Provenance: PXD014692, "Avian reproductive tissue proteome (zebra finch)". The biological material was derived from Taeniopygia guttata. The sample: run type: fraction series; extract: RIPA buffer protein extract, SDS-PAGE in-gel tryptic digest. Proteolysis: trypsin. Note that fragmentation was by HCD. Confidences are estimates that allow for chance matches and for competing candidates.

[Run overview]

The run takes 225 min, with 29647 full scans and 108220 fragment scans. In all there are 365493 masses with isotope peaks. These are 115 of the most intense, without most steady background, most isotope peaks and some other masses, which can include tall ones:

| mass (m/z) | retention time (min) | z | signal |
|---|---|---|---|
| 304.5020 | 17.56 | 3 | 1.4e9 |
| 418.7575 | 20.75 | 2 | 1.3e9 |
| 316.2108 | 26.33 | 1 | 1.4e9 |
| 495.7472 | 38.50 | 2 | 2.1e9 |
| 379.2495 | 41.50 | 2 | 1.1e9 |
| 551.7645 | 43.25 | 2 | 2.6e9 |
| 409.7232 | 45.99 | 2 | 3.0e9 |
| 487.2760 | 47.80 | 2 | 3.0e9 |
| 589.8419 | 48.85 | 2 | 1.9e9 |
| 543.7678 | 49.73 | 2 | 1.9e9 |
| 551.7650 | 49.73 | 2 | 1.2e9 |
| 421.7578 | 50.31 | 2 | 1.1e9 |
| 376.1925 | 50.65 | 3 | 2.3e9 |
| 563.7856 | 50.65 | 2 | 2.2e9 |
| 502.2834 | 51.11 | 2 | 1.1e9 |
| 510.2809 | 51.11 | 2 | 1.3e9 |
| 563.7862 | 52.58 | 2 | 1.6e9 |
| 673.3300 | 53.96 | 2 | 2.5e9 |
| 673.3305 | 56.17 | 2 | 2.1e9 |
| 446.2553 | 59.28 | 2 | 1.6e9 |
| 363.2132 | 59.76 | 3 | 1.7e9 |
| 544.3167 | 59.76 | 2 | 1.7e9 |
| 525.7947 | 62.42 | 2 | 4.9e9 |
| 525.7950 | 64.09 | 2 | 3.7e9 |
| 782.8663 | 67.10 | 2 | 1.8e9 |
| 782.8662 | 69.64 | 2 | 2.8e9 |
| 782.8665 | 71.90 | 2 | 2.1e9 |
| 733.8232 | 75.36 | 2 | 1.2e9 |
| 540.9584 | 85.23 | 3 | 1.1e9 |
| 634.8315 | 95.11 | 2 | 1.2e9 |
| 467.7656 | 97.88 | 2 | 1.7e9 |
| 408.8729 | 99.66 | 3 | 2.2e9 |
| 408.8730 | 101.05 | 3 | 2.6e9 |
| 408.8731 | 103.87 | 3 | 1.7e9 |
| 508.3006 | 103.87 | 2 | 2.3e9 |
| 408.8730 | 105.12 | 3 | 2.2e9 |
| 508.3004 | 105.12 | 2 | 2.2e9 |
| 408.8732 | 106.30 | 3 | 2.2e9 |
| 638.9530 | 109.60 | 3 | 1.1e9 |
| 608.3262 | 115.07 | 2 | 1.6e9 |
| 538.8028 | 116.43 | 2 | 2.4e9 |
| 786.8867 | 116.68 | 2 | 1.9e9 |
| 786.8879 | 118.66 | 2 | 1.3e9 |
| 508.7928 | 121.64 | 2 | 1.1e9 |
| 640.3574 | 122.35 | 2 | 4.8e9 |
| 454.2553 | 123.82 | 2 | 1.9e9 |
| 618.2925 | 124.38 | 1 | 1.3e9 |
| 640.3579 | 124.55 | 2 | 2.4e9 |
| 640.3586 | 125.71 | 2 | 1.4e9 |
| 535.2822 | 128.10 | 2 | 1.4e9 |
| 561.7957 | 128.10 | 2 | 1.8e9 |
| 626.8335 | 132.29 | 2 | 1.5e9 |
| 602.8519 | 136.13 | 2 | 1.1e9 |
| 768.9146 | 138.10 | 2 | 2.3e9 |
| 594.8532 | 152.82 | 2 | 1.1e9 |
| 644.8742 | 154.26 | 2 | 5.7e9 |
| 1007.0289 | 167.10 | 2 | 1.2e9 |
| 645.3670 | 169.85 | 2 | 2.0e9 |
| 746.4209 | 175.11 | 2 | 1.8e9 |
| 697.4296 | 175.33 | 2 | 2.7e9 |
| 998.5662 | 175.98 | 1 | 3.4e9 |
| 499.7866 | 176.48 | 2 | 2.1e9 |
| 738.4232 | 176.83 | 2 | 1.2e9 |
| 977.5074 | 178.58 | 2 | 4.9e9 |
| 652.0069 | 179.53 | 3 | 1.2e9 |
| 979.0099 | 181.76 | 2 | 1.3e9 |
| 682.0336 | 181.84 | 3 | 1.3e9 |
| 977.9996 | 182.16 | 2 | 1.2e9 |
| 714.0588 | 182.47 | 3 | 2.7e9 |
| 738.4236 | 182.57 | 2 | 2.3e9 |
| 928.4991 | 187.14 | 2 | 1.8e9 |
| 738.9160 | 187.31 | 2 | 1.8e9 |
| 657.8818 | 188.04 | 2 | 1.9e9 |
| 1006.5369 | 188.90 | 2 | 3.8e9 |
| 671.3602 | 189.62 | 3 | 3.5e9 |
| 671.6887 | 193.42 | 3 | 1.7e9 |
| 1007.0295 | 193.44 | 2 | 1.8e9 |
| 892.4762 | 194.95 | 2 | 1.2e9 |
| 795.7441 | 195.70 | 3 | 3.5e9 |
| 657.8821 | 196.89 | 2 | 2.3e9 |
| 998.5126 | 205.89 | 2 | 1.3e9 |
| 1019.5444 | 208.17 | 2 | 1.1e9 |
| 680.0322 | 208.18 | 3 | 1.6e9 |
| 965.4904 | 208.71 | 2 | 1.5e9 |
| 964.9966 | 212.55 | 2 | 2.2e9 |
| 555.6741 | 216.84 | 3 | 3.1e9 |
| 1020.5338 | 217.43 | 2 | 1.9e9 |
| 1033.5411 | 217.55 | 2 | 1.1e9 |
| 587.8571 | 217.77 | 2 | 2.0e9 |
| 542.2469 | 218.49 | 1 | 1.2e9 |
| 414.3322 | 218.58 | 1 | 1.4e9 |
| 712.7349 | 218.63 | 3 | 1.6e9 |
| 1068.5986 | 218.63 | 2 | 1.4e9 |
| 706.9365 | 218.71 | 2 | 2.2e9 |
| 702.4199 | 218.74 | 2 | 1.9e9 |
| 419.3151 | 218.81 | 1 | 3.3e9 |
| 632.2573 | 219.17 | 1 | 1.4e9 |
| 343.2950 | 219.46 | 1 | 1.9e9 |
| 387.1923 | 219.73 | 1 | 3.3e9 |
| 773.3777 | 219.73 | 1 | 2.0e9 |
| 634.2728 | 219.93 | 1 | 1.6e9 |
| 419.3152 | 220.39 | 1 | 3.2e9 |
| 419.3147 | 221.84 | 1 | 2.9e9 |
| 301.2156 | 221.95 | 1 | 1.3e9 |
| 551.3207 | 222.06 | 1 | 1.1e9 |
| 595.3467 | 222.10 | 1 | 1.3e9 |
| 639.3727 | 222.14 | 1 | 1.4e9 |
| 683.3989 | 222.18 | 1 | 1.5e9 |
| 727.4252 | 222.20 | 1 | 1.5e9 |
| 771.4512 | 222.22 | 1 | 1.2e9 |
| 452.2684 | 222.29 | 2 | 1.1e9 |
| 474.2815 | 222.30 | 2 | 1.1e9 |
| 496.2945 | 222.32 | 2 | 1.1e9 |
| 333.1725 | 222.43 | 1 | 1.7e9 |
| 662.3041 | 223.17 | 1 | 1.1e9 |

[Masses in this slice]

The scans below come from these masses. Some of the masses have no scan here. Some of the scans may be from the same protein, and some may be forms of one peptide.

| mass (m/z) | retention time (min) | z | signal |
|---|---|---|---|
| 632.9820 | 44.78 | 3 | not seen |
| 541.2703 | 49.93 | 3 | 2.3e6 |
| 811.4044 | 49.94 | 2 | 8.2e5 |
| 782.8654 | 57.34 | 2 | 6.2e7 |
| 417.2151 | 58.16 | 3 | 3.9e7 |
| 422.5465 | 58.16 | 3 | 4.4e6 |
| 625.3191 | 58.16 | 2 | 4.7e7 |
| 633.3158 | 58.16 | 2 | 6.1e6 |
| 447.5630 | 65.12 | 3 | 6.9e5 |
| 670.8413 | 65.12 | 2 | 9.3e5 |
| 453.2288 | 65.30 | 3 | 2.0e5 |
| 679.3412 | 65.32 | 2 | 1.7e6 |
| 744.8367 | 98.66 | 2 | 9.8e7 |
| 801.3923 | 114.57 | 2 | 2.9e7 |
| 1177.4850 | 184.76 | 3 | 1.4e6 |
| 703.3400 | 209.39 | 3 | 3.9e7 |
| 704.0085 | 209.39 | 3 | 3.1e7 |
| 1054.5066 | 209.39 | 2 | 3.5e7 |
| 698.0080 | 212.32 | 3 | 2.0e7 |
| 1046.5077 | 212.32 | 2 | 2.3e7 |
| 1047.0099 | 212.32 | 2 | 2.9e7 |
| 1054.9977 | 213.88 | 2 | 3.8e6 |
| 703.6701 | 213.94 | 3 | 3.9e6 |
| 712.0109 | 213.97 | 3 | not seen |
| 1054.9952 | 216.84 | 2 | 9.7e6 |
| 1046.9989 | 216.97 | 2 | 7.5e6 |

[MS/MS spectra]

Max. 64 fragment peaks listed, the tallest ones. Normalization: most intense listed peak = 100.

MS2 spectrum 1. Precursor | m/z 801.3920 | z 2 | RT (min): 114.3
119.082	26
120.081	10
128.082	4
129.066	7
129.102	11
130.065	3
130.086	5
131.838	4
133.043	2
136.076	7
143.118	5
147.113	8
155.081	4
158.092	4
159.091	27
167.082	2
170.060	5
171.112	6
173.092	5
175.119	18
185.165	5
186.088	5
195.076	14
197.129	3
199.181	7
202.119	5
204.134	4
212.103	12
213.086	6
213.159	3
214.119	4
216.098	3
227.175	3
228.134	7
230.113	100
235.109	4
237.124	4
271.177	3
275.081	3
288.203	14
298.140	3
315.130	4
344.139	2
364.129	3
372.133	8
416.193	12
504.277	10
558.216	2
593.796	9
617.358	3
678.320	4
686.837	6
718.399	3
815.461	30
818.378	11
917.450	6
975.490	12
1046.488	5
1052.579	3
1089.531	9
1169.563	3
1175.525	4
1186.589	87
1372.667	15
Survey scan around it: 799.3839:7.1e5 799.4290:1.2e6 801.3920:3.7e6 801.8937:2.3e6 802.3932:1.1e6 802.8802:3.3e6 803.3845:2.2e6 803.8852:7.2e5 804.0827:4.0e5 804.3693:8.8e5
Possible peptides: {"TQWPNC[Carbamidomethyl]PTISEIR": "confident"}
From: Cathepsin B (CTSB, A0A674H9J9)
Explained peaks: b2 at 230.11, y10 at 1186.59, y7 at 815.46, imm W at 159.09, y1 at 175.12, y11 at 1372.67, y2 at 288.20, b3 at 416.19, b2-H2O at 212.10, y8 at 975.49, y4 at 504.28, y9 at 1089.53, y10^2 at 593.80, int PNC[Carbamidomethyl] at 372.13, b2-NH3 at 213.09, y11^2 at 686.84, a2 at 202.12, y1-NH3 at 158.09, y11-NH3^2 at 678.32, y5 at 617.36, y10-NH3 at 1169.56, int NC[Carbamidomethyl] at 275.08, y2-NH3 at 271.18, imm C(cam) at 133.04, int WPNC[Carbamidomethyl] at 558.22

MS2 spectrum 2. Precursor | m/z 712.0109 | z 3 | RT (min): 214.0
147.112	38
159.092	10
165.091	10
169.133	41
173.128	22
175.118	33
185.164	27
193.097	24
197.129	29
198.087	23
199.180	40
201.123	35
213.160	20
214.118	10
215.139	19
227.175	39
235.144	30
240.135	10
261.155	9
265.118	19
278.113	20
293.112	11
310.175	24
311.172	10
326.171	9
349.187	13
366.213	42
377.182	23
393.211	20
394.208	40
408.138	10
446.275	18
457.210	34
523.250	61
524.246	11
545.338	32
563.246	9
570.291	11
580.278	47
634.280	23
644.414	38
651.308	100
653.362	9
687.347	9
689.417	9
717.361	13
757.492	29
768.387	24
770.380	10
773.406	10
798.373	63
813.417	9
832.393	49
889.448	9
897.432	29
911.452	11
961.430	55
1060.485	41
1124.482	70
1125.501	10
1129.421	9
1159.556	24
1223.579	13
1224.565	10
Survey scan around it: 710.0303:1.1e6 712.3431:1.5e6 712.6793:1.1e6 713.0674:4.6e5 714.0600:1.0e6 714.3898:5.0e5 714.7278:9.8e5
Possible peptides: {"[Delta:H(2)C(2)]-NGPVEGAFIVYEDFLM[Oxidation]YK": "fairly confident"}
From: Cathepsin B (CTSB, A0A674H9J9)
Explained peaks: b7 at 651.31, y8 at 1124.48, b8 at 798.37, b5 at 523.25, y7 at 961.43, y6 at 832.39, b6 at 580.28, a4 at 366.21, int PV-CO at 169.13, b4 at 394.21, y1 at 147.11, y3 at 457.21, int PV at 197.13, y7-CH4SO at 897.43, int IV-CO at 185.16, y2 at 310.18, y6-CH4SO at 768.39, y9-CH4SO at 1159.56, b4-NH3 at 377.18, b7-NH3 at 634.28, b2 at 198.09, b3-NH3 at 278.11, y3-CH4SO at 393.21, int IV at 213.16, int YE-CO at 265.12, y5 at 717.36, y4 at 570.29, int YE at 293.11, b9 at 911.45, int YED at 408.14, a8 at 770.38, int PVE at 326.17, b6-NH3 at 563.25, y5-CH4SO at 653.36

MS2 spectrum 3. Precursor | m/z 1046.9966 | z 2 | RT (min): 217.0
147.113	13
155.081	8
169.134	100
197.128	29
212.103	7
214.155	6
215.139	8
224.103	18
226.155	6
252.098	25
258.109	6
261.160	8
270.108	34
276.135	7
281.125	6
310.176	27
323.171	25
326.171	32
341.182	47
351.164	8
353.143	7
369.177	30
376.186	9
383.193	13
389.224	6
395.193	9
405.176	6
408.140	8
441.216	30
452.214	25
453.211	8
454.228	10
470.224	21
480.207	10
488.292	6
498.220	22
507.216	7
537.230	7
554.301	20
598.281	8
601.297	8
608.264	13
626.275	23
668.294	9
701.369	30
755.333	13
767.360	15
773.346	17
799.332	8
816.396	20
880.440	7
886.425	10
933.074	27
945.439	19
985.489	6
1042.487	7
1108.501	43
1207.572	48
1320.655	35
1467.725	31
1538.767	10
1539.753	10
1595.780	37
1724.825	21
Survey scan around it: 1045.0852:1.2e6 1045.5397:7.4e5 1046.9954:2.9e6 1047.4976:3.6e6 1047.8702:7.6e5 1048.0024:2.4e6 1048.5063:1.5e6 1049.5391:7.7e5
Possible peptides: {"N[Deamidated]GPVEGAFIVYEDFLMYK": "confident"}
From: Cathepsin B (CTSB, A0A674H9J9)
Explained peaks: int PV-CO at 169.13, y9 at 1207.57, a4 at 341.18, y8 at 1108.50, y13 at 1595.78, y10 at 1320.66, b3 at 270.11, int PVE at 326.17, y11 at 1467.73, b4 at 369.18, y5 at 701.37, y3 at 441.22, int PV at 197.13, y2 at 310.18, b3-H2O at 252.10, b7 at 626.28, b5 at 498.22, y14 at 1724.83, a5 at 470.22, y6 at 816.40, y4 at 554.30, y7 at 945.44, b8 at 773.35, b7-H2O at 608.26, y1 at 147.11, int GPVE at 383.19, b8-H2O at 755.33, int PVEGA at 454.23, b5-H2O at 480.21, b9 at 886.43, y12 at 1538.77, int DFL at 376.19, int PVEGAF at 601.30, int YED at 408.14, b4-H2O at 351.16, int GP at 155.08, int FI at 261.16, a7 at 598.28, b6-H2O at 537.23, int GAF at 276.14, b10 at 985.49, int EGAF at 405.18, int EGA at 258.11

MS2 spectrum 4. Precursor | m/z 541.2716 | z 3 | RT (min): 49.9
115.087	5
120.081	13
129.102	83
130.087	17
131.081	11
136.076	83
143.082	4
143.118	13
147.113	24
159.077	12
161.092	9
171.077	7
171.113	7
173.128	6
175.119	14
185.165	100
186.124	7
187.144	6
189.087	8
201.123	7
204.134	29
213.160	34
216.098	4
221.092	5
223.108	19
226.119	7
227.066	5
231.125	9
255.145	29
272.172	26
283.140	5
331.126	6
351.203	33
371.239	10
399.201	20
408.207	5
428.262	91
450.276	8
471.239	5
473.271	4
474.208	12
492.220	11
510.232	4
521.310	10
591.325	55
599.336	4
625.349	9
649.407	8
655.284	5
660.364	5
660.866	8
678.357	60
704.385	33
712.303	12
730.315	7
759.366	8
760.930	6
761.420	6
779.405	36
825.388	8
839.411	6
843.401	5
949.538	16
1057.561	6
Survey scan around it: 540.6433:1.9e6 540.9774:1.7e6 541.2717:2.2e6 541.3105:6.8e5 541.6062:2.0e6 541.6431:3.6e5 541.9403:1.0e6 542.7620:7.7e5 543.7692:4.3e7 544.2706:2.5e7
Possible peptides: {"EDKHYGITSYGVPR": "confident"}
From: Cathepsin B (CTSB, A0A674H9J9)
Explained peaks: y4 at 428.26, imm Y at 136.08, y6 at 678.36, y5 at 591.33, y7 at 779.41, y2-NH3 at 255.15, y2 at 272.17, y1 at 175.12, int GI-CO at 143.12, b6-H2O at 712.30, b4-H2O at 492.22, y3 at 371.24, int TS-CO at 161.09, int TS at 189.09, b7-H2O at 825.39, int TS-H2O at 171.08, b6 at 730.32, int GI at 171.11, y3^2 at 186.12, int YG at 221.09, b7 at 843.40, b5-H2O at 655.28, b2-H2O at 227.07, int HYGI at 471.24, b4 at 510.23

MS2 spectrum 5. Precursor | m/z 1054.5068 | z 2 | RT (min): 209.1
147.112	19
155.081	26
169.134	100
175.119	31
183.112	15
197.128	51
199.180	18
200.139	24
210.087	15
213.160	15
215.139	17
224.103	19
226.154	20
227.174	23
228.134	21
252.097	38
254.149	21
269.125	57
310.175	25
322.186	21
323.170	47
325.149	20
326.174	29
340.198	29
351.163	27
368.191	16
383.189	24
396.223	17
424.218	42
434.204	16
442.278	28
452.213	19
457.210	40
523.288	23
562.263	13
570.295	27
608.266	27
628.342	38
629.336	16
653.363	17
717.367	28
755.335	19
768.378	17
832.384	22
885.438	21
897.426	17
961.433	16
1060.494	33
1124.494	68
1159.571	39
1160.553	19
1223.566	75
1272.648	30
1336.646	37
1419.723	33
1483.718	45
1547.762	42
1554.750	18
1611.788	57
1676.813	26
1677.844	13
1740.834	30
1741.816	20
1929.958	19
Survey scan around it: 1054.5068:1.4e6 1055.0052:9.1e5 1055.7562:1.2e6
Compared with scan 2, the neutral mass is about 26.01 Da lighter. Recurring here: that scan's y1, y2, y3, y4, y5, y6, y7 and y8. Moved by the same mass: scan 2's b4 to 368.19, b9 to 885.44.
Possible peptides: {"NGPVEGAFIVYEDFLM[Oxidation]YK": "confident"}
From: Cathepsin B (CTSB, A0A674H9J9)
Explained peaks: y9 at 1223.57, y8 at 1124.49, y13 at 1611.79, b3 at 269.13, y11 at 1483.72, y3 at 457.21, y9-CH4SO at 1159.57, b3-NH3 at 252.10, y10 at 1336.65, y8-CH4SO at 1060.49, y11-CH4SO at 1419.72, y14 at 1740.83, y10-CH4SO at 1272.65, a4 at 340.20, y5 at 717.37, b4-NH3 at 351.16, y4 at 570.30, b7-NH3 at 608.27, y14-CH4SO at 1676.81, y2 at 310.18, int GPVE at 383.19, int FIVY at 523.29, y6 at 832.38, int GPV at 254.15, b9 at 885.44, b8-NH3 at 755.34, y1 at 147.11, y17-CH4SO at 1929.96, y12 at 1554.75, y5-CH4SO at 653.36, b4 at 368.19, y7 at 961.43

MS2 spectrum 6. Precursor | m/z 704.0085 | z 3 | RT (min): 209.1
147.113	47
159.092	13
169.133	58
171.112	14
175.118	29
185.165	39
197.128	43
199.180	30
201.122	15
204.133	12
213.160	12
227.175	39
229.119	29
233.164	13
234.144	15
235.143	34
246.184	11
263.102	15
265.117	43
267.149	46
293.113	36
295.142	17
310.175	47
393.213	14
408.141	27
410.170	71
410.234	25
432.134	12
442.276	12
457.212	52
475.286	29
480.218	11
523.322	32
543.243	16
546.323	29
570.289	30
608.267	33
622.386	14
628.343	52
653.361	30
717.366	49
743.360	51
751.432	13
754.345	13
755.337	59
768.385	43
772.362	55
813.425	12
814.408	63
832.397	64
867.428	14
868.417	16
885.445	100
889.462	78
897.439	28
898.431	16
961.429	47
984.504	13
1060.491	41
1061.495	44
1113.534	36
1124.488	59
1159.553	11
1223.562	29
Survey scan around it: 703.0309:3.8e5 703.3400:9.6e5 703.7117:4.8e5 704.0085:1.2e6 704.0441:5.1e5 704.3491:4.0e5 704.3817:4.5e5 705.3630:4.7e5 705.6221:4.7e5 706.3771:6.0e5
Possible peptides: {"NGPVEGAFIVYEDFLM[Oxidation]YK at M+2": "confident"}
From: Cathepsin B (CTSB, A0A674H9J9)
Explained peaks: b9 at 885.45, y6 at 832.40, b8-NH3 at 755.34, y8 at 1124.49, b8 at 772.36, y3 at 457.21, y5 at 717.37, y1 at 147.11, y7 at 961.43, y2 at 310.18, y8-CH4SO iso1 at 1061.50, y8-CH4SO at 1060.49, b7-NH3 at 608.27, y4 at 570.29, y5-CH4SO at 653.36, y9 at 1223.56, y7-CH4SO at 897.44, int YED at 408.14, b9-NH3 at 868.42, b9-H2O at 867.43, y3-CH4SO at 393.21, b10 at 984.50, b8-H2O at 754.35, b5-NH3 at 480.22

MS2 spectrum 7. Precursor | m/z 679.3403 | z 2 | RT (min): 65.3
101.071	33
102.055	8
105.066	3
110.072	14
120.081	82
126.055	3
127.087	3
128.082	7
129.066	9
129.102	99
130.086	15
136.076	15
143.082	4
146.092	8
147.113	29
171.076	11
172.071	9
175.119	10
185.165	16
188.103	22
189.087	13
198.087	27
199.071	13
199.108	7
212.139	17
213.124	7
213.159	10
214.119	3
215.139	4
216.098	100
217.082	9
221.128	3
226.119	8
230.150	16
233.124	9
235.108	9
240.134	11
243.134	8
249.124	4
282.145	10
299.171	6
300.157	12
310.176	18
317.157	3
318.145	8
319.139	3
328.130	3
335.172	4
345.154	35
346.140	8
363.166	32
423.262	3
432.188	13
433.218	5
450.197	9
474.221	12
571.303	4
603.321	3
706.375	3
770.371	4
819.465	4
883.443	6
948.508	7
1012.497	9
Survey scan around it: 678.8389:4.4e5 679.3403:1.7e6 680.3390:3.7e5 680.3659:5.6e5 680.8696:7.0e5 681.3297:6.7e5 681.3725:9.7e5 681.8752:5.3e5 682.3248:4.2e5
Possible peptides: {"SEKEIM[Oxidation]AEIYK at M+1": "confident"}
From: Cathepsin B (CTSB, A0A674H9J9)
Explained peaks: y1-H2O at 129.10, y1 at 147.11, y2 at 310.18, imm Y at 136.08, y1-NH3 at 130.09, a2 at 189.09, b2-H2O at 199.07, b4 at 474.22, b2 at 217.08, y8 at 1012.50, imm E at 102.06, y8-CH4SO at 948.51, y7 at 883.44, y6 at 770.37, y7-CH4SO at 819.47, y6-CH4SO at 706.38, y3 at 423.26

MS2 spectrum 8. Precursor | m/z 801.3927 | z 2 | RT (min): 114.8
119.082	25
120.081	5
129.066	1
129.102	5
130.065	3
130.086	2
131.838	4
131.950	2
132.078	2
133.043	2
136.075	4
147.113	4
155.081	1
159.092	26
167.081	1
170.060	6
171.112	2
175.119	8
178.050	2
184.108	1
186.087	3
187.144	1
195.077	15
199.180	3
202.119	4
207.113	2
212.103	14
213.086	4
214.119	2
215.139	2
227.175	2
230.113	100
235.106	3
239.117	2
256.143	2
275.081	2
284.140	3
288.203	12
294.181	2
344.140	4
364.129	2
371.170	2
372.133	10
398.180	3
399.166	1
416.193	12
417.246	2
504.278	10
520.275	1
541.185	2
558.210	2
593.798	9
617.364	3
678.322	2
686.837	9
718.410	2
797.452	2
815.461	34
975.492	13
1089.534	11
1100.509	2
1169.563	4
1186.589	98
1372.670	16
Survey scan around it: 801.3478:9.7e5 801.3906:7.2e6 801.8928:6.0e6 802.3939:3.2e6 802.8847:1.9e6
Same precursor as scan 1. The peaks in common include that scan's y5, y7, y8, y9, y10, y10^2, y11 and y11^2.
Possible peptides: {"TQWPNC[Carbamidomethyl]PTISEIR": "confident"}
From: Cathepsin B (CTSB, A0A674H9J9)
Explained peaks: b2 at 230.11, y10 at 1186.59, y7 at 815.46, imm W at 159.09, y11 at 1372.67, b2-H2O at 212.10, y8 at 975.49, b3 at 416.19, y2 at 288.20, y9 at 1089.53, y4 at 504.28, int PNC[Carbamidomethyl] at 372.13, y10^2 at 593.80, y11^2 at 686.84, y1 at 175.12, b2-NH3 at 213.09, a2 at 202.12, y10-NH3 at 1169.56, b3-H2O at 398.18, int WP at 284.14, y5 at 617.36, y6 at 718.41, int NC[Carbamidomethyl] at 275.08, int WP-CO at 256.14, int WPNC[Carbamidomethyl] at 558.21, y11-NH3^2 at 678.32, int TI at 215.14, y3 at 417.25, y7-H2O at 797.45, imm C(cam) at 133.04, b3-NH3 at 399.17, int TI-CO at 187.14

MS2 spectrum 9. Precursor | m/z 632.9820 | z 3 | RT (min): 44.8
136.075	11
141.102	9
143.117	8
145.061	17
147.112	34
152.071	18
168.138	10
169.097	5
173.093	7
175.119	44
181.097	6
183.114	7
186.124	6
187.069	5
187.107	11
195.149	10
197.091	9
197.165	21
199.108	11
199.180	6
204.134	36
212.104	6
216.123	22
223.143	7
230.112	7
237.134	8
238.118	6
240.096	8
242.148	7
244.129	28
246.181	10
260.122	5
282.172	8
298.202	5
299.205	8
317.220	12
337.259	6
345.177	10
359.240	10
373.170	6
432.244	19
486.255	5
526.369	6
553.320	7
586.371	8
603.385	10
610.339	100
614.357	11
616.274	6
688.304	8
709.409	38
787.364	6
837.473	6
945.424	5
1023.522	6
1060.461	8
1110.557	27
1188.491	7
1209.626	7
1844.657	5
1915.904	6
Possible peptides: {"SGVYQH[Oxidation]VSGEQVGGHAIR": "leaning"}
From: Cathepsin B (CTSB, A0A674H9J9), if the peptide is right
Explained peaks: y6 at 610.34, y1 at 175.12, y7 at 709.41, b3 at 244.13, y11 at 1110.56, b2 at 145.06, imm Y at 136.08, int VS at 187.11, y3 at 359.24, b10 at 1060.46, b6 at 688.30, y5 at 553.32, y12 at 1209.63, b7 at 787.36, y10 at 1023.52, int VSGE at 373.17, y8 at 837.47, int VS-H2O at 169.10, int GE at 187.07

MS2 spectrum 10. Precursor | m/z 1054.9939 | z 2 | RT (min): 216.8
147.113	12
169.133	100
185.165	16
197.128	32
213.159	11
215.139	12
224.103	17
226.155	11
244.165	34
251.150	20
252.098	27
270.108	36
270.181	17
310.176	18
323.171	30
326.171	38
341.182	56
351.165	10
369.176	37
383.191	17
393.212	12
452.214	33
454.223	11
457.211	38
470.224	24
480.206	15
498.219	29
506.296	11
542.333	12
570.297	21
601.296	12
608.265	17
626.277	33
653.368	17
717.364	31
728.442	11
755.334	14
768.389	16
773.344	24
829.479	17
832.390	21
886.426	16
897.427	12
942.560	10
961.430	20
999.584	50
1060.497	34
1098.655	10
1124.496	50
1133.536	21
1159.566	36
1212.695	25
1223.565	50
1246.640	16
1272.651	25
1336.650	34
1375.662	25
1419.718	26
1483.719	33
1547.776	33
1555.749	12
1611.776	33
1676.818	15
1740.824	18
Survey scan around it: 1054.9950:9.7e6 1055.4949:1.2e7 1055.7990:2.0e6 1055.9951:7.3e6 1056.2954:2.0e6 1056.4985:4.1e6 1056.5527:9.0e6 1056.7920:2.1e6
Compared with scan 5, this peptide measures about 0.97 Da heavier. The peaks in common include scan 5's y6, y7, y8, y9, y10, y11, y13 and y14. Moved by the same mass: that scan's b9 to 886.43.
Possible peptides: {"N[Deamidated]GPVEGAFIVYEDFLM[Oxidation]YK": "confident"}
From: Cathepsin B (CTSB, A0A674H9J9)
Explained peaks: int PV-CO at 169.13, a4 at 341.18, y8 at 1124.50, y9 at 1223.57, y3 at 457.21, int PVE at 326.17, b4 at 369.18, y9-CH4SO at 1159.57, b3 at 270.11, y8-CH4SO at 1060.50, y10 at 1336.65, y13 at 1611.78, b7 at 626.28, y11 at 1483.72, y13-CH4SO at 1547.78, int PV at 197.13, y5 at 717.36, b5 at 498.22, b3-H2O at 252.10, y11-CH4SO at 1419.72, y10-CH4SO at 1272.65, b8 at 773.34, a5 at 470.22, y4 at 570.30, y6 at 832.39, y7 at 961.43, y14 at 1740.82, y2 at 310.18, int GPVE at 383.19, y5-CH4SO at 653.37, b7-H2O at 608.27, y6-CH4SO at 768.39, int IV-CO at 185.17, b9 at 886.43, y14-CH4SO at 1676.82, b5-H2O at 480.21, b8-H2O at 755.33, y1 at 147.11, y3-CH4SO at 393.21, int PVEGAF at 601.30, int IV at 213.16, y4-CH4SO at 506.30, b4-H2O at 351.17

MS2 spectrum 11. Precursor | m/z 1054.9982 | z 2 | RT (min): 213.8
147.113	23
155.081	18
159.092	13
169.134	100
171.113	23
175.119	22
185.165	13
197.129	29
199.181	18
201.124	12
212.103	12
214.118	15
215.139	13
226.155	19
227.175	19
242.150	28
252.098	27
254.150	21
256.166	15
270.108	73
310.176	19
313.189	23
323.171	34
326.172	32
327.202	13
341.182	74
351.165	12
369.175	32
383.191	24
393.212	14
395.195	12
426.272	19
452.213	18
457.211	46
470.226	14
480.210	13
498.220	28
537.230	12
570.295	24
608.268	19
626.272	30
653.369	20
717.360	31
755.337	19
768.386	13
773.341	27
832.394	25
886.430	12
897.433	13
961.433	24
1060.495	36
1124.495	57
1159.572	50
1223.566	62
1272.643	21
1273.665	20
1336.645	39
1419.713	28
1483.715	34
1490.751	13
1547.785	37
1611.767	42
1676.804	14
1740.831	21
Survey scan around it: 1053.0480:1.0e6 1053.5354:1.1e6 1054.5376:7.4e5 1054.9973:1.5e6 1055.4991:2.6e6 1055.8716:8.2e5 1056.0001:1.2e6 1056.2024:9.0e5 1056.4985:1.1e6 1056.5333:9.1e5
Same precursor as scan 10, but 3 min earlier. Shared peaks include that scan's y6, y7, y8, y9, y10, y11, y13 and y14.
Possible peptides: {"N[Deamidated]GPVEGAFIVYEDFLM[Oxidation]YK": "confident"}
From: Cathepsin B (CTSB, A0A674H9J9)
Explained peaks: int PV-CO at 169.13, a4 at 341.18, b3 at 270.11, y9 at 1223.57, y8 at 1124.50, y9-CH4SO at 1159.57, y3 at 457.21, y13 at 1611.77, y10 at 1336.65, y13-CH4SO at 1547.79, y8-CH4SO at 1060.50, y11 at 1483.72, b4 at 369.18, int PVE at 326.17, y5 at 717.36, b7 at 626.27, int PV at 197.13, b5 at 498.22, y11-CH4SO at 1419.71, b8 at 773.34, b3-H2O at 252.10, y6 at 832.39, y7 at 961.43, y4 at 570.30, int GPVE at 383.19, y1 at 147.11, y10-CH4SO at 1272.64, y14 at 1740.83, int GPV at 254.15, y5-CH4SO at 653.37, b7-H2O at 608.27, b8-H2O at 755.34, y2 at 310.18, int GP at 155.08, y3-CH4SO at 393.21, a5 at 470.23, y12-CH4SO at 1490.75, b5-H2O at 480.21, y7-CH4SO at 897.43, b4-H2O at 351.17, b9 at 886.43, b6-H2O at 537.23

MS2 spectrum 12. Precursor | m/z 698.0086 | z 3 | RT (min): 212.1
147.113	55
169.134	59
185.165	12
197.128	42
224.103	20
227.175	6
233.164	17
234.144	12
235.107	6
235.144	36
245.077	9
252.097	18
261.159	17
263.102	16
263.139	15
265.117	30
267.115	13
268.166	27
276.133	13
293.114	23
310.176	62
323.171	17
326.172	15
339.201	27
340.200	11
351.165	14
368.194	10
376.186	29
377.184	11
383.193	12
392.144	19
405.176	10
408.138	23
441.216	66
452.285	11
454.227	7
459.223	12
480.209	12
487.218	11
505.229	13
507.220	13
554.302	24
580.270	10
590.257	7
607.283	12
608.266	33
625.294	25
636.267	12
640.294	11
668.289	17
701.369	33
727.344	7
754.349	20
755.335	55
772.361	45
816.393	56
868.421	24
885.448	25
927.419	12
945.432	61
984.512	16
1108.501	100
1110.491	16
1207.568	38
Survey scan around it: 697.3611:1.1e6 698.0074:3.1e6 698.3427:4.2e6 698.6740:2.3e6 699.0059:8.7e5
Against scan 3, this peptide measures about 0.97 Da lighter. Shared peaks include that scan's y2, y3, y4, y5, y6, y7, y8 and y9. Shifted by that mass: scan 3's b4 to 368.19, b7 to 625.29, b8 to 772.36, b9 to 885.45, b10 to 984.51.
Possible peptides: {"NGPVEGAFIVYEDFLMYK": "confident"}
From: Cathepsin B (CTSB, A0A674H9J9)
Explained peaks: y8 at 1108.50, y3 at 441.22, y2 at 310.18, y7 at 945.43, int PV-CO at 169.13, y6 at 816.39, b8-NH3 at 755.34, y1 at 147.11, b8 at 772.36, int PV at 197.13, y9 at 1207.57, int VY-CO at 235.14, b7-NH3 at 608.27, y5 at 701.37, int YE-CO at 265.12, int DFL at 376.19, b9 at 885.45, b7 at 625.29, b9-NH3 at 868.42, y4 at 554.30, int YE at 293.11, int YED at 408.14, b8-H2O at 754.35, int EDF at 392.14, b3-NH3 at 252.10, int FI-CO at 233.16, int FI at 261.16, int DF at 263.10, b10 at 984.51, int VY at 263.14, int PVE at 326.17, b4-NH3 at 351.17, int GAF at 276.13, int EDFL at 505.23, b5-NH3 at 480.21, b7-H2O at 607.28, int GPVE at 383.19, y7-H2O at 927.42, a4 at 340.20, int EGAF at 405.18, b4 at 368.19, int ED at 245.08, int PVEGA at 454.23, int DF-CO at 235.11

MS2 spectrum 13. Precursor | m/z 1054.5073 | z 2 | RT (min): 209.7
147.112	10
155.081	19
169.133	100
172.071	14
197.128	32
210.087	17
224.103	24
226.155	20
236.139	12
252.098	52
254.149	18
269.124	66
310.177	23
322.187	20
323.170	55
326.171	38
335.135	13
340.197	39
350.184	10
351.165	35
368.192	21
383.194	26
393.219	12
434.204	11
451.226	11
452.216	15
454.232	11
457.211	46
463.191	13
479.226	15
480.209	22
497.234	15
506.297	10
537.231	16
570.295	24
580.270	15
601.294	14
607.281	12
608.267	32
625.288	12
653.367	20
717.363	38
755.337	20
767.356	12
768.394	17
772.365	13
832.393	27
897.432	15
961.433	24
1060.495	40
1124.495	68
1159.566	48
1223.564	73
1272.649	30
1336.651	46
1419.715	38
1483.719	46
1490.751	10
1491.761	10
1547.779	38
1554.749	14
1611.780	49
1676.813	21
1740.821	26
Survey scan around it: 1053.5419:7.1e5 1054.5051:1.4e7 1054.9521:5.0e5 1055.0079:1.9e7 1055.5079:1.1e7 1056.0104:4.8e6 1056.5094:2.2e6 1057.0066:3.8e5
The same precursor as scan 5. Recurring here: scan 5's y7, y8, y9, y10, y11, y12, y13 and y14.
Possible peptides: {"NGPVEGAFIVYEDFLM[Oxidation]YK": "confident"}
From: Cathepsin B (CTSB, A0A674H9J9)
Explained peaks: int PV-CO at 169.13, y9 at 1223.56, y8 at 1124.50, b3 at 269.12, b3-NH3 at 252.10, y13 at 1611.78, y9-CH4SO at 1159.57, y10 at 1336.65, y3 at 457.21, y11 at 1483.72, y8-CH4SO at 1060.50, a4 at 340.20, y13-CH4SO at 1547.78, y11-CH4SO at 1419.72, int PVE at 326.17, y5 at 717.36, b4-NH3 at 351.17, int PV at 197.13, b7-NH3 at 608.27, y10-CH4SO at 1272.65, y6 at 832.39, int GPVE at 383.19, y14 at 1740.82, y7 at 961.43, y4 at 570.30, y2 at 310.18, b5-NH3 at 480.21, y14-CH4SO at 1676.81, b4 at 368.19, b8-NH3 at 755.34, y5-CH4SO at 653.37, int GP at 155.08, int GPV at 254.15, y6-CH4SO at 768.39, b6-NH3 at 537.23, y7-CH4SO at 897.43, b5-H2O at 479.23, b5 at 497.23, int PVEGAF at 601.29, y12 at 1554.75, b2 at 172.07, b8 at 772.37, b7-H2O at 607.28, b7 at 625.29, int PVEGA at 454.23, y12-CH4SO iso1 at 1491.76, y12-CH4SO at 1490.75, y1 at 147.11, b4-H2O at 350.18, y4-CH4SO at 506.30

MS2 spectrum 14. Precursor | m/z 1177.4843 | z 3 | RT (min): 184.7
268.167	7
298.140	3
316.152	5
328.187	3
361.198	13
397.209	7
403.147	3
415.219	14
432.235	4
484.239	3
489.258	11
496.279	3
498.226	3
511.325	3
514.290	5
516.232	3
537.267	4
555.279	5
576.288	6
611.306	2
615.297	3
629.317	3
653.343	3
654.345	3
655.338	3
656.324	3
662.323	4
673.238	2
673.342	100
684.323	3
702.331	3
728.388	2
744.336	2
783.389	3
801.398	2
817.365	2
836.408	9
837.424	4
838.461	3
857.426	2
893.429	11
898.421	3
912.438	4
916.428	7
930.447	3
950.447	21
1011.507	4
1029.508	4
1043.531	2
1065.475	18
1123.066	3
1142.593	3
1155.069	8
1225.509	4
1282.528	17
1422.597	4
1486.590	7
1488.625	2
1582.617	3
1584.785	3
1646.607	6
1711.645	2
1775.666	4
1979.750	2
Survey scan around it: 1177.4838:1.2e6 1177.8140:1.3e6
Possible peptides: {"VSVEVSAEDLLSC[Carbamidomethyl]C[Carbamidomethyl]GFEC[Carbamidomethyl]GM[Oxidation]GC[Carbamidomethyl]N[Deamidated]GGYPSGAWR at M+2": "fairly confident"}
From: Cathepsin B (CTSB, A0A674H9J9)
Explained peaks: y6 at 673.34, y9 at 950.45, y10 at 1065.48, y12 at 1282.53, b4 at 415.22, y2 at 361.20, y4 at 489.26, y8 at 893.43, y7 at 836.41, b9 at 916.43, b4-H2O at 397.21, b3-H2O at 268.17, y14 at 1486.59, y15 at 1646.61, y5 at 576.29, b5 at 514.29, int SVE at 316.15, y11 at 1225.51, y3 at 432.24, b10 at 1029.51, b10-H2O at 1011.51, y16 at 1775.67, b5-H2O at 496.28, int VEV at 328.19, y6-NH3 at 656.32, y15-CH4SO at 1582.62, b11 at 1142.59, int SVE-H2O at 298.14, b7-H2O at 654.35, b8-H2O at 783.39, int SAED at 403.15, y6-H2O at 655.34, b9-H2O at 898.42, y18 at 1979.75, b8 at 801.40

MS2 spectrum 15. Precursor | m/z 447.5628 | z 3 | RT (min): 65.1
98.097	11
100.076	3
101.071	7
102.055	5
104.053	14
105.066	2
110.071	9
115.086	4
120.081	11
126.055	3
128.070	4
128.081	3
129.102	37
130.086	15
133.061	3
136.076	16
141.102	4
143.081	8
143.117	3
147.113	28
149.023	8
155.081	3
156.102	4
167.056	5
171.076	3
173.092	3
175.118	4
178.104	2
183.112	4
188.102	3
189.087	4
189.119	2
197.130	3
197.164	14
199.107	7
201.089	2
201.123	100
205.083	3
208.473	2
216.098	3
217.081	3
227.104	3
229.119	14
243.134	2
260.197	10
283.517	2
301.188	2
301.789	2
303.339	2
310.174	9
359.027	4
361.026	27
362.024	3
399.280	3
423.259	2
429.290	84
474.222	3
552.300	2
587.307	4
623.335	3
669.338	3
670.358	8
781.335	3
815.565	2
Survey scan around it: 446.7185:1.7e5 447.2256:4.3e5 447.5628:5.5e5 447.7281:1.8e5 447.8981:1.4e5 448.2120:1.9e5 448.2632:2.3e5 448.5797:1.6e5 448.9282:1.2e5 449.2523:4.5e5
Possible peptides: {"SEKEIMAEIYK": "confident"}
From: Cathepsin B (CTSB, A0A674H9J9)
Explained peaks: y1-H2O at 129.10, y1 at 147.11, imm Y at 136.08, y1-NH3 at 130.09, imm M at 104.05, y2 at 310.17, imm E at 102.06, b5 at 587.31, a2 at 189.09, b4 at 474.22, b2 at 217.08, y5 at 623.34, b3^2 at 173.09, y4 at 552.30, y3 at 423.26

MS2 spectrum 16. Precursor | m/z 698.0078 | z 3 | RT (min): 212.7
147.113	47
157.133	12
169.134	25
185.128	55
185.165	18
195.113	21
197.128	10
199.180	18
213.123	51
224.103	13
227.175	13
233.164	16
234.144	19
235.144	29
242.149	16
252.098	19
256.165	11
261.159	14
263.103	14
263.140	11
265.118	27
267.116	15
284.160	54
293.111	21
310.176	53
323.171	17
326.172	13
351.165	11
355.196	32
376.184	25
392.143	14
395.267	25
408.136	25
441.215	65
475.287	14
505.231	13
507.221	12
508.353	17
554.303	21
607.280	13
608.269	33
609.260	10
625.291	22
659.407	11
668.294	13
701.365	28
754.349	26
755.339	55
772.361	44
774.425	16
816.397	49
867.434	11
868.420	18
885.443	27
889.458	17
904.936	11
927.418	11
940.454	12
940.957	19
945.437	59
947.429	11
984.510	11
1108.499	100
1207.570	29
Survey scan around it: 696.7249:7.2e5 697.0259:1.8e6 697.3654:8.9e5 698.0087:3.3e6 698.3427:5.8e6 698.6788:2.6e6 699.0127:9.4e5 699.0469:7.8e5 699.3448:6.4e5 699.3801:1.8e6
The same precursor as scan 12. Recurring here: that scan's y2, y3, y4, y5, y6, y7, y8 and y9.
Possible peptides: {"NGPVEGAFIVYEDFLMYK": "confident"}
From: Cathepsin B (CTSB, A0A674H9J9)
Explained peaks: y8 at 1108.50, y3 at 441.22, y7 at 945.44, b8-NH3 at 755.34, y2 at 310.18, y6 at 816.40, y1 at 147.11, b8 at 772.36, b7-NH3 at 608.27, int VY-CO at 235.14, y9 at 1207.57, y5 at 701.37, int YE-CO at 265.12, b9 at 885.44, b8-H2O at 754.35, int DFL at 376.18, int PV-CO at 169.13, int YED at 408.14, b7 at 625.29, int YE at 293.11, y4 at 554.30, b3-NH3 at 252.10, b9-NH3 at 868.42, int FI-CO at 233.16, int DF at 263.10, int FI at 261.16, int EDF at 392.14, int PVE at 326.17, b7-H2O at 607.28, int EDFL at 505.23, b10 at 984.51, b4-NH3 at 351.17, int VY at 263.14, y7-H2O at 927.42, b9-H2O at 867.43, int PV at 197.13

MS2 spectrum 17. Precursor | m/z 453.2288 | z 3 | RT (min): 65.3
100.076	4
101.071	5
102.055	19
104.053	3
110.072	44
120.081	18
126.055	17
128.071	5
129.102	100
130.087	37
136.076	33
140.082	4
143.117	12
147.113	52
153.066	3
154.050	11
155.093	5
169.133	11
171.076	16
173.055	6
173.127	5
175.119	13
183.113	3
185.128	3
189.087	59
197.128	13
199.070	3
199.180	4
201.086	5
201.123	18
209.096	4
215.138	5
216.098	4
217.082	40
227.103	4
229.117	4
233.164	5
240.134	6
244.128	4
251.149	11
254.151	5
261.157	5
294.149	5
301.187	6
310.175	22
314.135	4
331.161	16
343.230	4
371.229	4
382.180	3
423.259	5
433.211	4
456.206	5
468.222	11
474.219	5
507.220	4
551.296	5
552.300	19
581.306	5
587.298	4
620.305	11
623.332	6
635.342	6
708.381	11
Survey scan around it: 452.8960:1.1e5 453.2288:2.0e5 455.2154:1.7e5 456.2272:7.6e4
Possible peptides: {"SEKEIM[Oxidation]AEIYK at M+1": "confident"}
From: Cathepsin B (CTSB, A0A674H9J9)
Explained peaks: y1-H2O at 129.10, a2 at 189.09, y1 at 147.11, b2 at 217.08, y1-NH3 at 130.09, imm Y at 136.08, y2 at 310.18, imm E at 102.06, y4 at 552.30, y5 at 623.33, y3 at 423.26, b4 at 474.22, b4-H2O at 456.21, b5 at 587.30, int KEI at 371.23, b2-H2O at 199.07, imm M at 104.05

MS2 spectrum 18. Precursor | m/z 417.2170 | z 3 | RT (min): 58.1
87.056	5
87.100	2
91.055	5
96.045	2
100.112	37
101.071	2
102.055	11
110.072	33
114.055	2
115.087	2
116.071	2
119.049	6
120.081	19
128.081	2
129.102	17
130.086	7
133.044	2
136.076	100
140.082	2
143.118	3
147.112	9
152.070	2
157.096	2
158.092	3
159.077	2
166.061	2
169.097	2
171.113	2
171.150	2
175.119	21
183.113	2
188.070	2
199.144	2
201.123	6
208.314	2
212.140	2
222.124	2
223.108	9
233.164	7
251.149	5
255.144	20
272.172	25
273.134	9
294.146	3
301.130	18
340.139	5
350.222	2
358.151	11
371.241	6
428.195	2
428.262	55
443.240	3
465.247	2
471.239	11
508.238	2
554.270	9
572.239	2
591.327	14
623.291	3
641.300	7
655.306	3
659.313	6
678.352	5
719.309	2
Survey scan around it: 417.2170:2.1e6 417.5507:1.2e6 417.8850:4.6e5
Against scan 4, the neutral mass is about 372.16 Da lighter. Recurring here: that scan's y1, y2, y3, y4, y5 and y6. Moved by the same mass: that scan's b6 to 358.15 (b3 here), b7 to 471.24 (b4 here).
Possible peptides: {"HYGITSYGVPR": "confident"}
From: Cathepsin B (CTSB, A0A674H9J9)
Explained peaks: imm Y at 136.08, y4 at 428.26, imm H at 110.07, y2 at 272.17, y1 at 175.12, y2-NH3 at 255.14, b2 at 301.13, int GV-CO at 129.10, y5 at 591.33, b3 at 358.15, b4 at 471.24, a2 at 273.13, b5-H2O at 554.27, b6-H2O at 641.30, b6 at 659.31, y3 at 371.24, b3-H2O at 340.14, y6 at 678.35, a4 at 443.24, int GI-CO at 143.12, y1-NH3 at 158.09, int GV at 157.10, int GI at 171.11

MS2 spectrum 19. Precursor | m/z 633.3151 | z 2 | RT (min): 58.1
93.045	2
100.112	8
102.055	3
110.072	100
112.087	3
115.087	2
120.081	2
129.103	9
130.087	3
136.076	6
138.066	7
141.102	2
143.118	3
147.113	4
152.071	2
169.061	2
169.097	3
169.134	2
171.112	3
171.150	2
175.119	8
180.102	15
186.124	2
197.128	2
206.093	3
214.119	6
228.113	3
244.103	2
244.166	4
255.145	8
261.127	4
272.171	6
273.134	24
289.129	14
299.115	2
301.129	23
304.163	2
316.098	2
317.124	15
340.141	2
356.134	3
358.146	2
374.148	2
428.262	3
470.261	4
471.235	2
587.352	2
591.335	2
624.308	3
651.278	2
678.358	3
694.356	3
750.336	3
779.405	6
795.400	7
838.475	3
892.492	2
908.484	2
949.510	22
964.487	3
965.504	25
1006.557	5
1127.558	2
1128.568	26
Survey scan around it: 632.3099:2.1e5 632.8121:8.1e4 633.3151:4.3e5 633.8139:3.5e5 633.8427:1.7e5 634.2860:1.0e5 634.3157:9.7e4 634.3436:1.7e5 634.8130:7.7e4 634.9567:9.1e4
Possible peptides: not identified

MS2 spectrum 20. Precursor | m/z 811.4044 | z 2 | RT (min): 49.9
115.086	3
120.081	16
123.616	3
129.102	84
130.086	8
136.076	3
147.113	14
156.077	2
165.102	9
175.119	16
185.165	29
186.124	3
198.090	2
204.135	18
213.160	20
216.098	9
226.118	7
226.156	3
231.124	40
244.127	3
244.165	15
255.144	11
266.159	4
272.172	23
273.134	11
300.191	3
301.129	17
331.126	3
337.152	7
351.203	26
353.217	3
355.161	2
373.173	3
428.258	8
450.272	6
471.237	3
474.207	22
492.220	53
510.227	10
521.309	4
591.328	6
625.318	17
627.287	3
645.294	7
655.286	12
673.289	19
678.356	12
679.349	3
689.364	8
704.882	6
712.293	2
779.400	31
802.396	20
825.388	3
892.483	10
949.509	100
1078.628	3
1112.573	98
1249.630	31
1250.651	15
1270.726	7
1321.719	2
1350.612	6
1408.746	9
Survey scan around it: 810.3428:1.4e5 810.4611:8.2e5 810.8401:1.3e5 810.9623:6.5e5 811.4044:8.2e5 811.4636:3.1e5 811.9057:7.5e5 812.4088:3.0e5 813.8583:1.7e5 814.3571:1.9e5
Same neutral mass as scan 4, at another charge and at about the same time. Shared peaks include scan 4's b4, y1, y2, y4, y5, y6 and y7.
Possible peptides: {"EDKHYGITSYGVPR": "confident"}
From: Cathepsin B (CTSB, A0A674H9J9)
Explained peaks: y9 at 949.51, y10 at 1112.57, b4-H2O at 492.22, y11 at 1249.63, y7 at 779.40, y2 at 272.17, precursor-H2O^2 at 802.40, b5 at 673.29, y11^2 at 625.32, int HY at 301.13, y1 at 175.12, y6 at 678.36, b5-H2O at 655.29, int HY-CO at 273.13, y2-NH3 at 255.14, b4 at 510.23, y8 at 892.48, y4 at 428.26, y12^2 at 689.36, a5 at 645.29, b12 at 1350.61, y5 at 591.33, int KH at 266.16, int DK at 244.13, imm Y at 136.08, int HYGI at 471.24, b7-H2O at 825.39, b3 at 373.17, b3-H2O at 355.16, b6-H2O at 712.29

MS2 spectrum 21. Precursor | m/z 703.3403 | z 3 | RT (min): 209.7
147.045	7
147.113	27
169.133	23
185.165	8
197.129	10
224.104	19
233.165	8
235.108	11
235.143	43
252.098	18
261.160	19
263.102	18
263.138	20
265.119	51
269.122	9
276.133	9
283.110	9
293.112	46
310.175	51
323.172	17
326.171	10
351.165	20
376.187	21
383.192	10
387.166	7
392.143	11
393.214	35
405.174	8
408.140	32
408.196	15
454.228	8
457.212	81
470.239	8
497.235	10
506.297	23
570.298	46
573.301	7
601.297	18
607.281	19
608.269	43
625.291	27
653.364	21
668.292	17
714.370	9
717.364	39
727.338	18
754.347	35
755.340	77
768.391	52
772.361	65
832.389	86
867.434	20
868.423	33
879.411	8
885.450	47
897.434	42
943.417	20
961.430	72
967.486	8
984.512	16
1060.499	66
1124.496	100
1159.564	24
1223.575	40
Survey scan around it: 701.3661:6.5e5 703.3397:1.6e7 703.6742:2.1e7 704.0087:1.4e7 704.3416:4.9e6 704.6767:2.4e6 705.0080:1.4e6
Same neutral mass as scan 5, in a different charge state. The peaks in common include scan 5's y2, y3, y4, y5, y6, y7, y8 and y9.
Possible peptides: {"NGPVEGAFIVYEDFLM[Oxidation]YK": "confident"}
From: Cathepsin B (CTSB, A0A674H9J9)
Explained peaks: y8 at 1124.50, y6 at 832.39, y3 at 457.21, b8-NH3 at 755.34, y7 at 961.43, y8-CH4SO at 1060.50, b8 at 772.36, y6-CH4SO at 768.39, int YE-CO at 265.12, y2 at 310.18, b9 at 885.45, int YE at 293.11, y4 at 570.30, b7-NH3 at 608.27, int VY-CO at 235.14, y7-CH4SO at 897.43, y9 at 1223.58, y5 at 717.36, b8-H2O at 754.35, y3-CH4SO at 393.21, b9-NH3 at 868.42, int YED at 408.14, y1 at 147.11, b7 at 625.29, y9-CH4SO at 1159.56, int PV-CO at 169.13, y4-CH4SO at 506.30, y5-CH4SO at 653.36, int DFL at 376.19, y7-H2O at 943.42, int VY at 263.14, b9-H2O at 867.43, b4-NH3 at 351.17, int FI at 261.16, b7-H2O at 607.28, int DF at 263.10, b3-NH3 at 252.10, int PVEGAF at 601.30, b10 at 984.51, int FLM[Oxidation] at 408.20, int EDF at 392.14, int DF-CO at 235.11, int GPVE at 383.19, int PVE at 326.17, int PV at 197.13, b5 at 497.24, int GAF at 276.13, b3 at 269.12, b10-NH3 at 967.49, int PVEGA at 454.23, int FI-CO at 233.17, int EGAF at 405.17

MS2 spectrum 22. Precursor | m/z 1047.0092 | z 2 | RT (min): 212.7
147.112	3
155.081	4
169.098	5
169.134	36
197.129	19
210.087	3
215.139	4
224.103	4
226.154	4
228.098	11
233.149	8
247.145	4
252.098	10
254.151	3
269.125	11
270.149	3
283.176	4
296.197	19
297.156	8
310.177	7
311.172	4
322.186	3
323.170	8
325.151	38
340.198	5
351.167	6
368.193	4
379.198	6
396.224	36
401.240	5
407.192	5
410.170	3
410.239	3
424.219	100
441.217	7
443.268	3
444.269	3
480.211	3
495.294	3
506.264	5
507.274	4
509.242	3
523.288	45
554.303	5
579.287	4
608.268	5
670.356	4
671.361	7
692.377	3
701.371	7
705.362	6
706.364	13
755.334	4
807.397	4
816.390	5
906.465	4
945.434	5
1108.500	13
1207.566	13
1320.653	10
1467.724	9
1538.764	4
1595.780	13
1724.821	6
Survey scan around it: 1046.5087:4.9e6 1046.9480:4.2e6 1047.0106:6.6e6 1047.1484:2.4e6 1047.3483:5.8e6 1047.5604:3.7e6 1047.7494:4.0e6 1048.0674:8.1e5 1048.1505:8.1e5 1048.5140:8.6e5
Possible peptides: {"NGPVEGAFIVYEDFLMYK at M+1": "confident"}
From: Cathepsin B (CTSB, A0A674H9J9)
Explained peaks: int FIVY at 523.29, y9 at 1207.57, y13 at 1595.78, y8 at 1108.50, b3 at 269.13, b3-NH3 at 252.10, y10 at 1320.65, y11 at 1467.72, y2 at 310.18, y3 at 441.22, y5 at 701.37, b4-NH3 at 351.17, y14 at 1724.82, y4 at 554.30, a4 at 340.20, y6 at 816.39, y7 at 945.43, b7-NH3 at 608.27, b4 at 368.19, y12 at 1538.76, b8-NH3 at 755.33, b5-NH3 at 480.21, int GPV at 254.15, y1 at 147.11

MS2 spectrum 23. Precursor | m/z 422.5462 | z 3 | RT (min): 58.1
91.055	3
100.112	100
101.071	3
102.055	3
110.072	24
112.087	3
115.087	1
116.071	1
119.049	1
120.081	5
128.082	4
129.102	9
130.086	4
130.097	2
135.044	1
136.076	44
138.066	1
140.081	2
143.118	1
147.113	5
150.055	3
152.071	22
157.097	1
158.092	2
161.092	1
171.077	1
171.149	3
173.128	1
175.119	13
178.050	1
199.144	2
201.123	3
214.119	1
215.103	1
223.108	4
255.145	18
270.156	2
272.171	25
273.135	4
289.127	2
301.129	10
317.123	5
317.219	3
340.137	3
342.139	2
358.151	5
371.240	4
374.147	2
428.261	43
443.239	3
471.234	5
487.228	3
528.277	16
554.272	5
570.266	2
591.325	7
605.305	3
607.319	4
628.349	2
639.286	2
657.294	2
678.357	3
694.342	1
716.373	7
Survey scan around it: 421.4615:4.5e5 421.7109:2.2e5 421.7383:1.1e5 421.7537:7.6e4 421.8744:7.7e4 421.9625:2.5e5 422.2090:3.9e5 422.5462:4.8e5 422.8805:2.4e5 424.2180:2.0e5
Possible peptides: no confident match

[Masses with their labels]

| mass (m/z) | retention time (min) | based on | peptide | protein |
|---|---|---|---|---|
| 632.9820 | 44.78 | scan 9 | SGVYQH[Oxidation]VSGEQVGGHAIR (uncertain) | CTSB, if the peptide is right |
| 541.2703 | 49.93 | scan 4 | EDKHYGITSYGVPR | CTSB |
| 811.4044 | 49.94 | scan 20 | EDKHYGITSYGVPR | CTSB |
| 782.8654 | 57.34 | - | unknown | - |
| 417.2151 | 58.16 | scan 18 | HYGITSYGVPR | CTSB |
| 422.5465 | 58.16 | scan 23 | unknown | - |
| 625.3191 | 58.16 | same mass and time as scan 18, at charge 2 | HYGITSYGVPR | CTSB |
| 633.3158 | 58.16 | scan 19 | unknown | - |
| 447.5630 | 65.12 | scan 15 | SEKEIMAEIYK | CTSB |
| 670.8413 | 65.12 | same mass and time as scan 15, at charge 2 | SEKEIMAEIYK | CTSB |
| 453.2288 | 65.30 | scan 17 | SEKEIM[Oxidation]AEIYK at M+1 | CTSB |
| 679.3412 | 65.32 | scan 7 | SEKEIM[Oxidation]AEIYK at M+1 | CTSB |
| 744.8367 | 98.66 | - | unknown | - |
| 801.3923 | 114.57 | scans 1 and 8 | TQWPNC[Carbamidomethyl]PTISEIR | CTSB |
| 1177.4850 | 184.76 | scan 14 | VSVEVSAEDLLSC[Carbamidomethyl]C[Carbamidomethyl]GFEC[Carbamidomethyl]GM[Oxidation]GC[Carbamidomethyl]N[Deamidated]GGYPSGAWR at M+2 | CTSB |
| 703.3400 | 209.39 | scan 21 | NGPVEGAFIVYEDFLM[Oxidation]YK | CTSB |
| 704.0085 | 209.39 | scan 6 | NGPVEGAFIVYEDFLM[Oxidation]YK at M+2 | CTSB |
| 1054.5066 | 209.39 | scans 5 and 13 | NGPVEGAFIVYEDFLM[Oxidation]YK | CTSB |
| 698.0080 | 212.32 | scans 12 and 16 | NGPVEGAFIVYEDFLMYK | CTSB |
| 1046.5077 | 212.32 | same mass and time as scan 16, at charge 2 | NGPVEGAFIVYEDFLMYK | CTSB |
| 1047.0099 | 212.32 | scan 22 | NGPVEGAFIVYEDFLMYK at M+1 | CTSB |
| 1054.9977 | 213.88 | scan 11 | N[Deamidated]GPVEGAFIVYEDFLM[Oxidation]YK | CTSB |
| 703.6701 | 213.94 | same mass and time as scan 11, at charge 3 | N[Deamidated]GPVEGAFIVYEDFLM[Oxidation]YK | CTSB |
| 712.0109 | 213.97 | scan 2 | [Delta:H(2)C(2)]-NGPVEGAFIVYEDFLM[Oxidation]YK | CTSB |
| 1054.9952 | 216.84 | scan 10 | N[Deamidated]GPVEGAFIVYEDFLM[Oxidation]YK | CTSB |
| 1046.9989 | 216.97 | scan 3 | N[Deamidated]GPVEGAFIVYEDFLMYK | CTSB |

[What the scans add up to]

- Scans 1, 2, 3, 4, 5, 6, 7, 8, 10, 11, 12, 13, 14, 15, 16, 17, 18, 20, 21 and 22: 6 peptides of Cathepsin B (CTSB, A0A674H9J9). These scans cover residues 173-185, 214-245 and 307-349 of its 425 residues. Scan 9 may belong here too.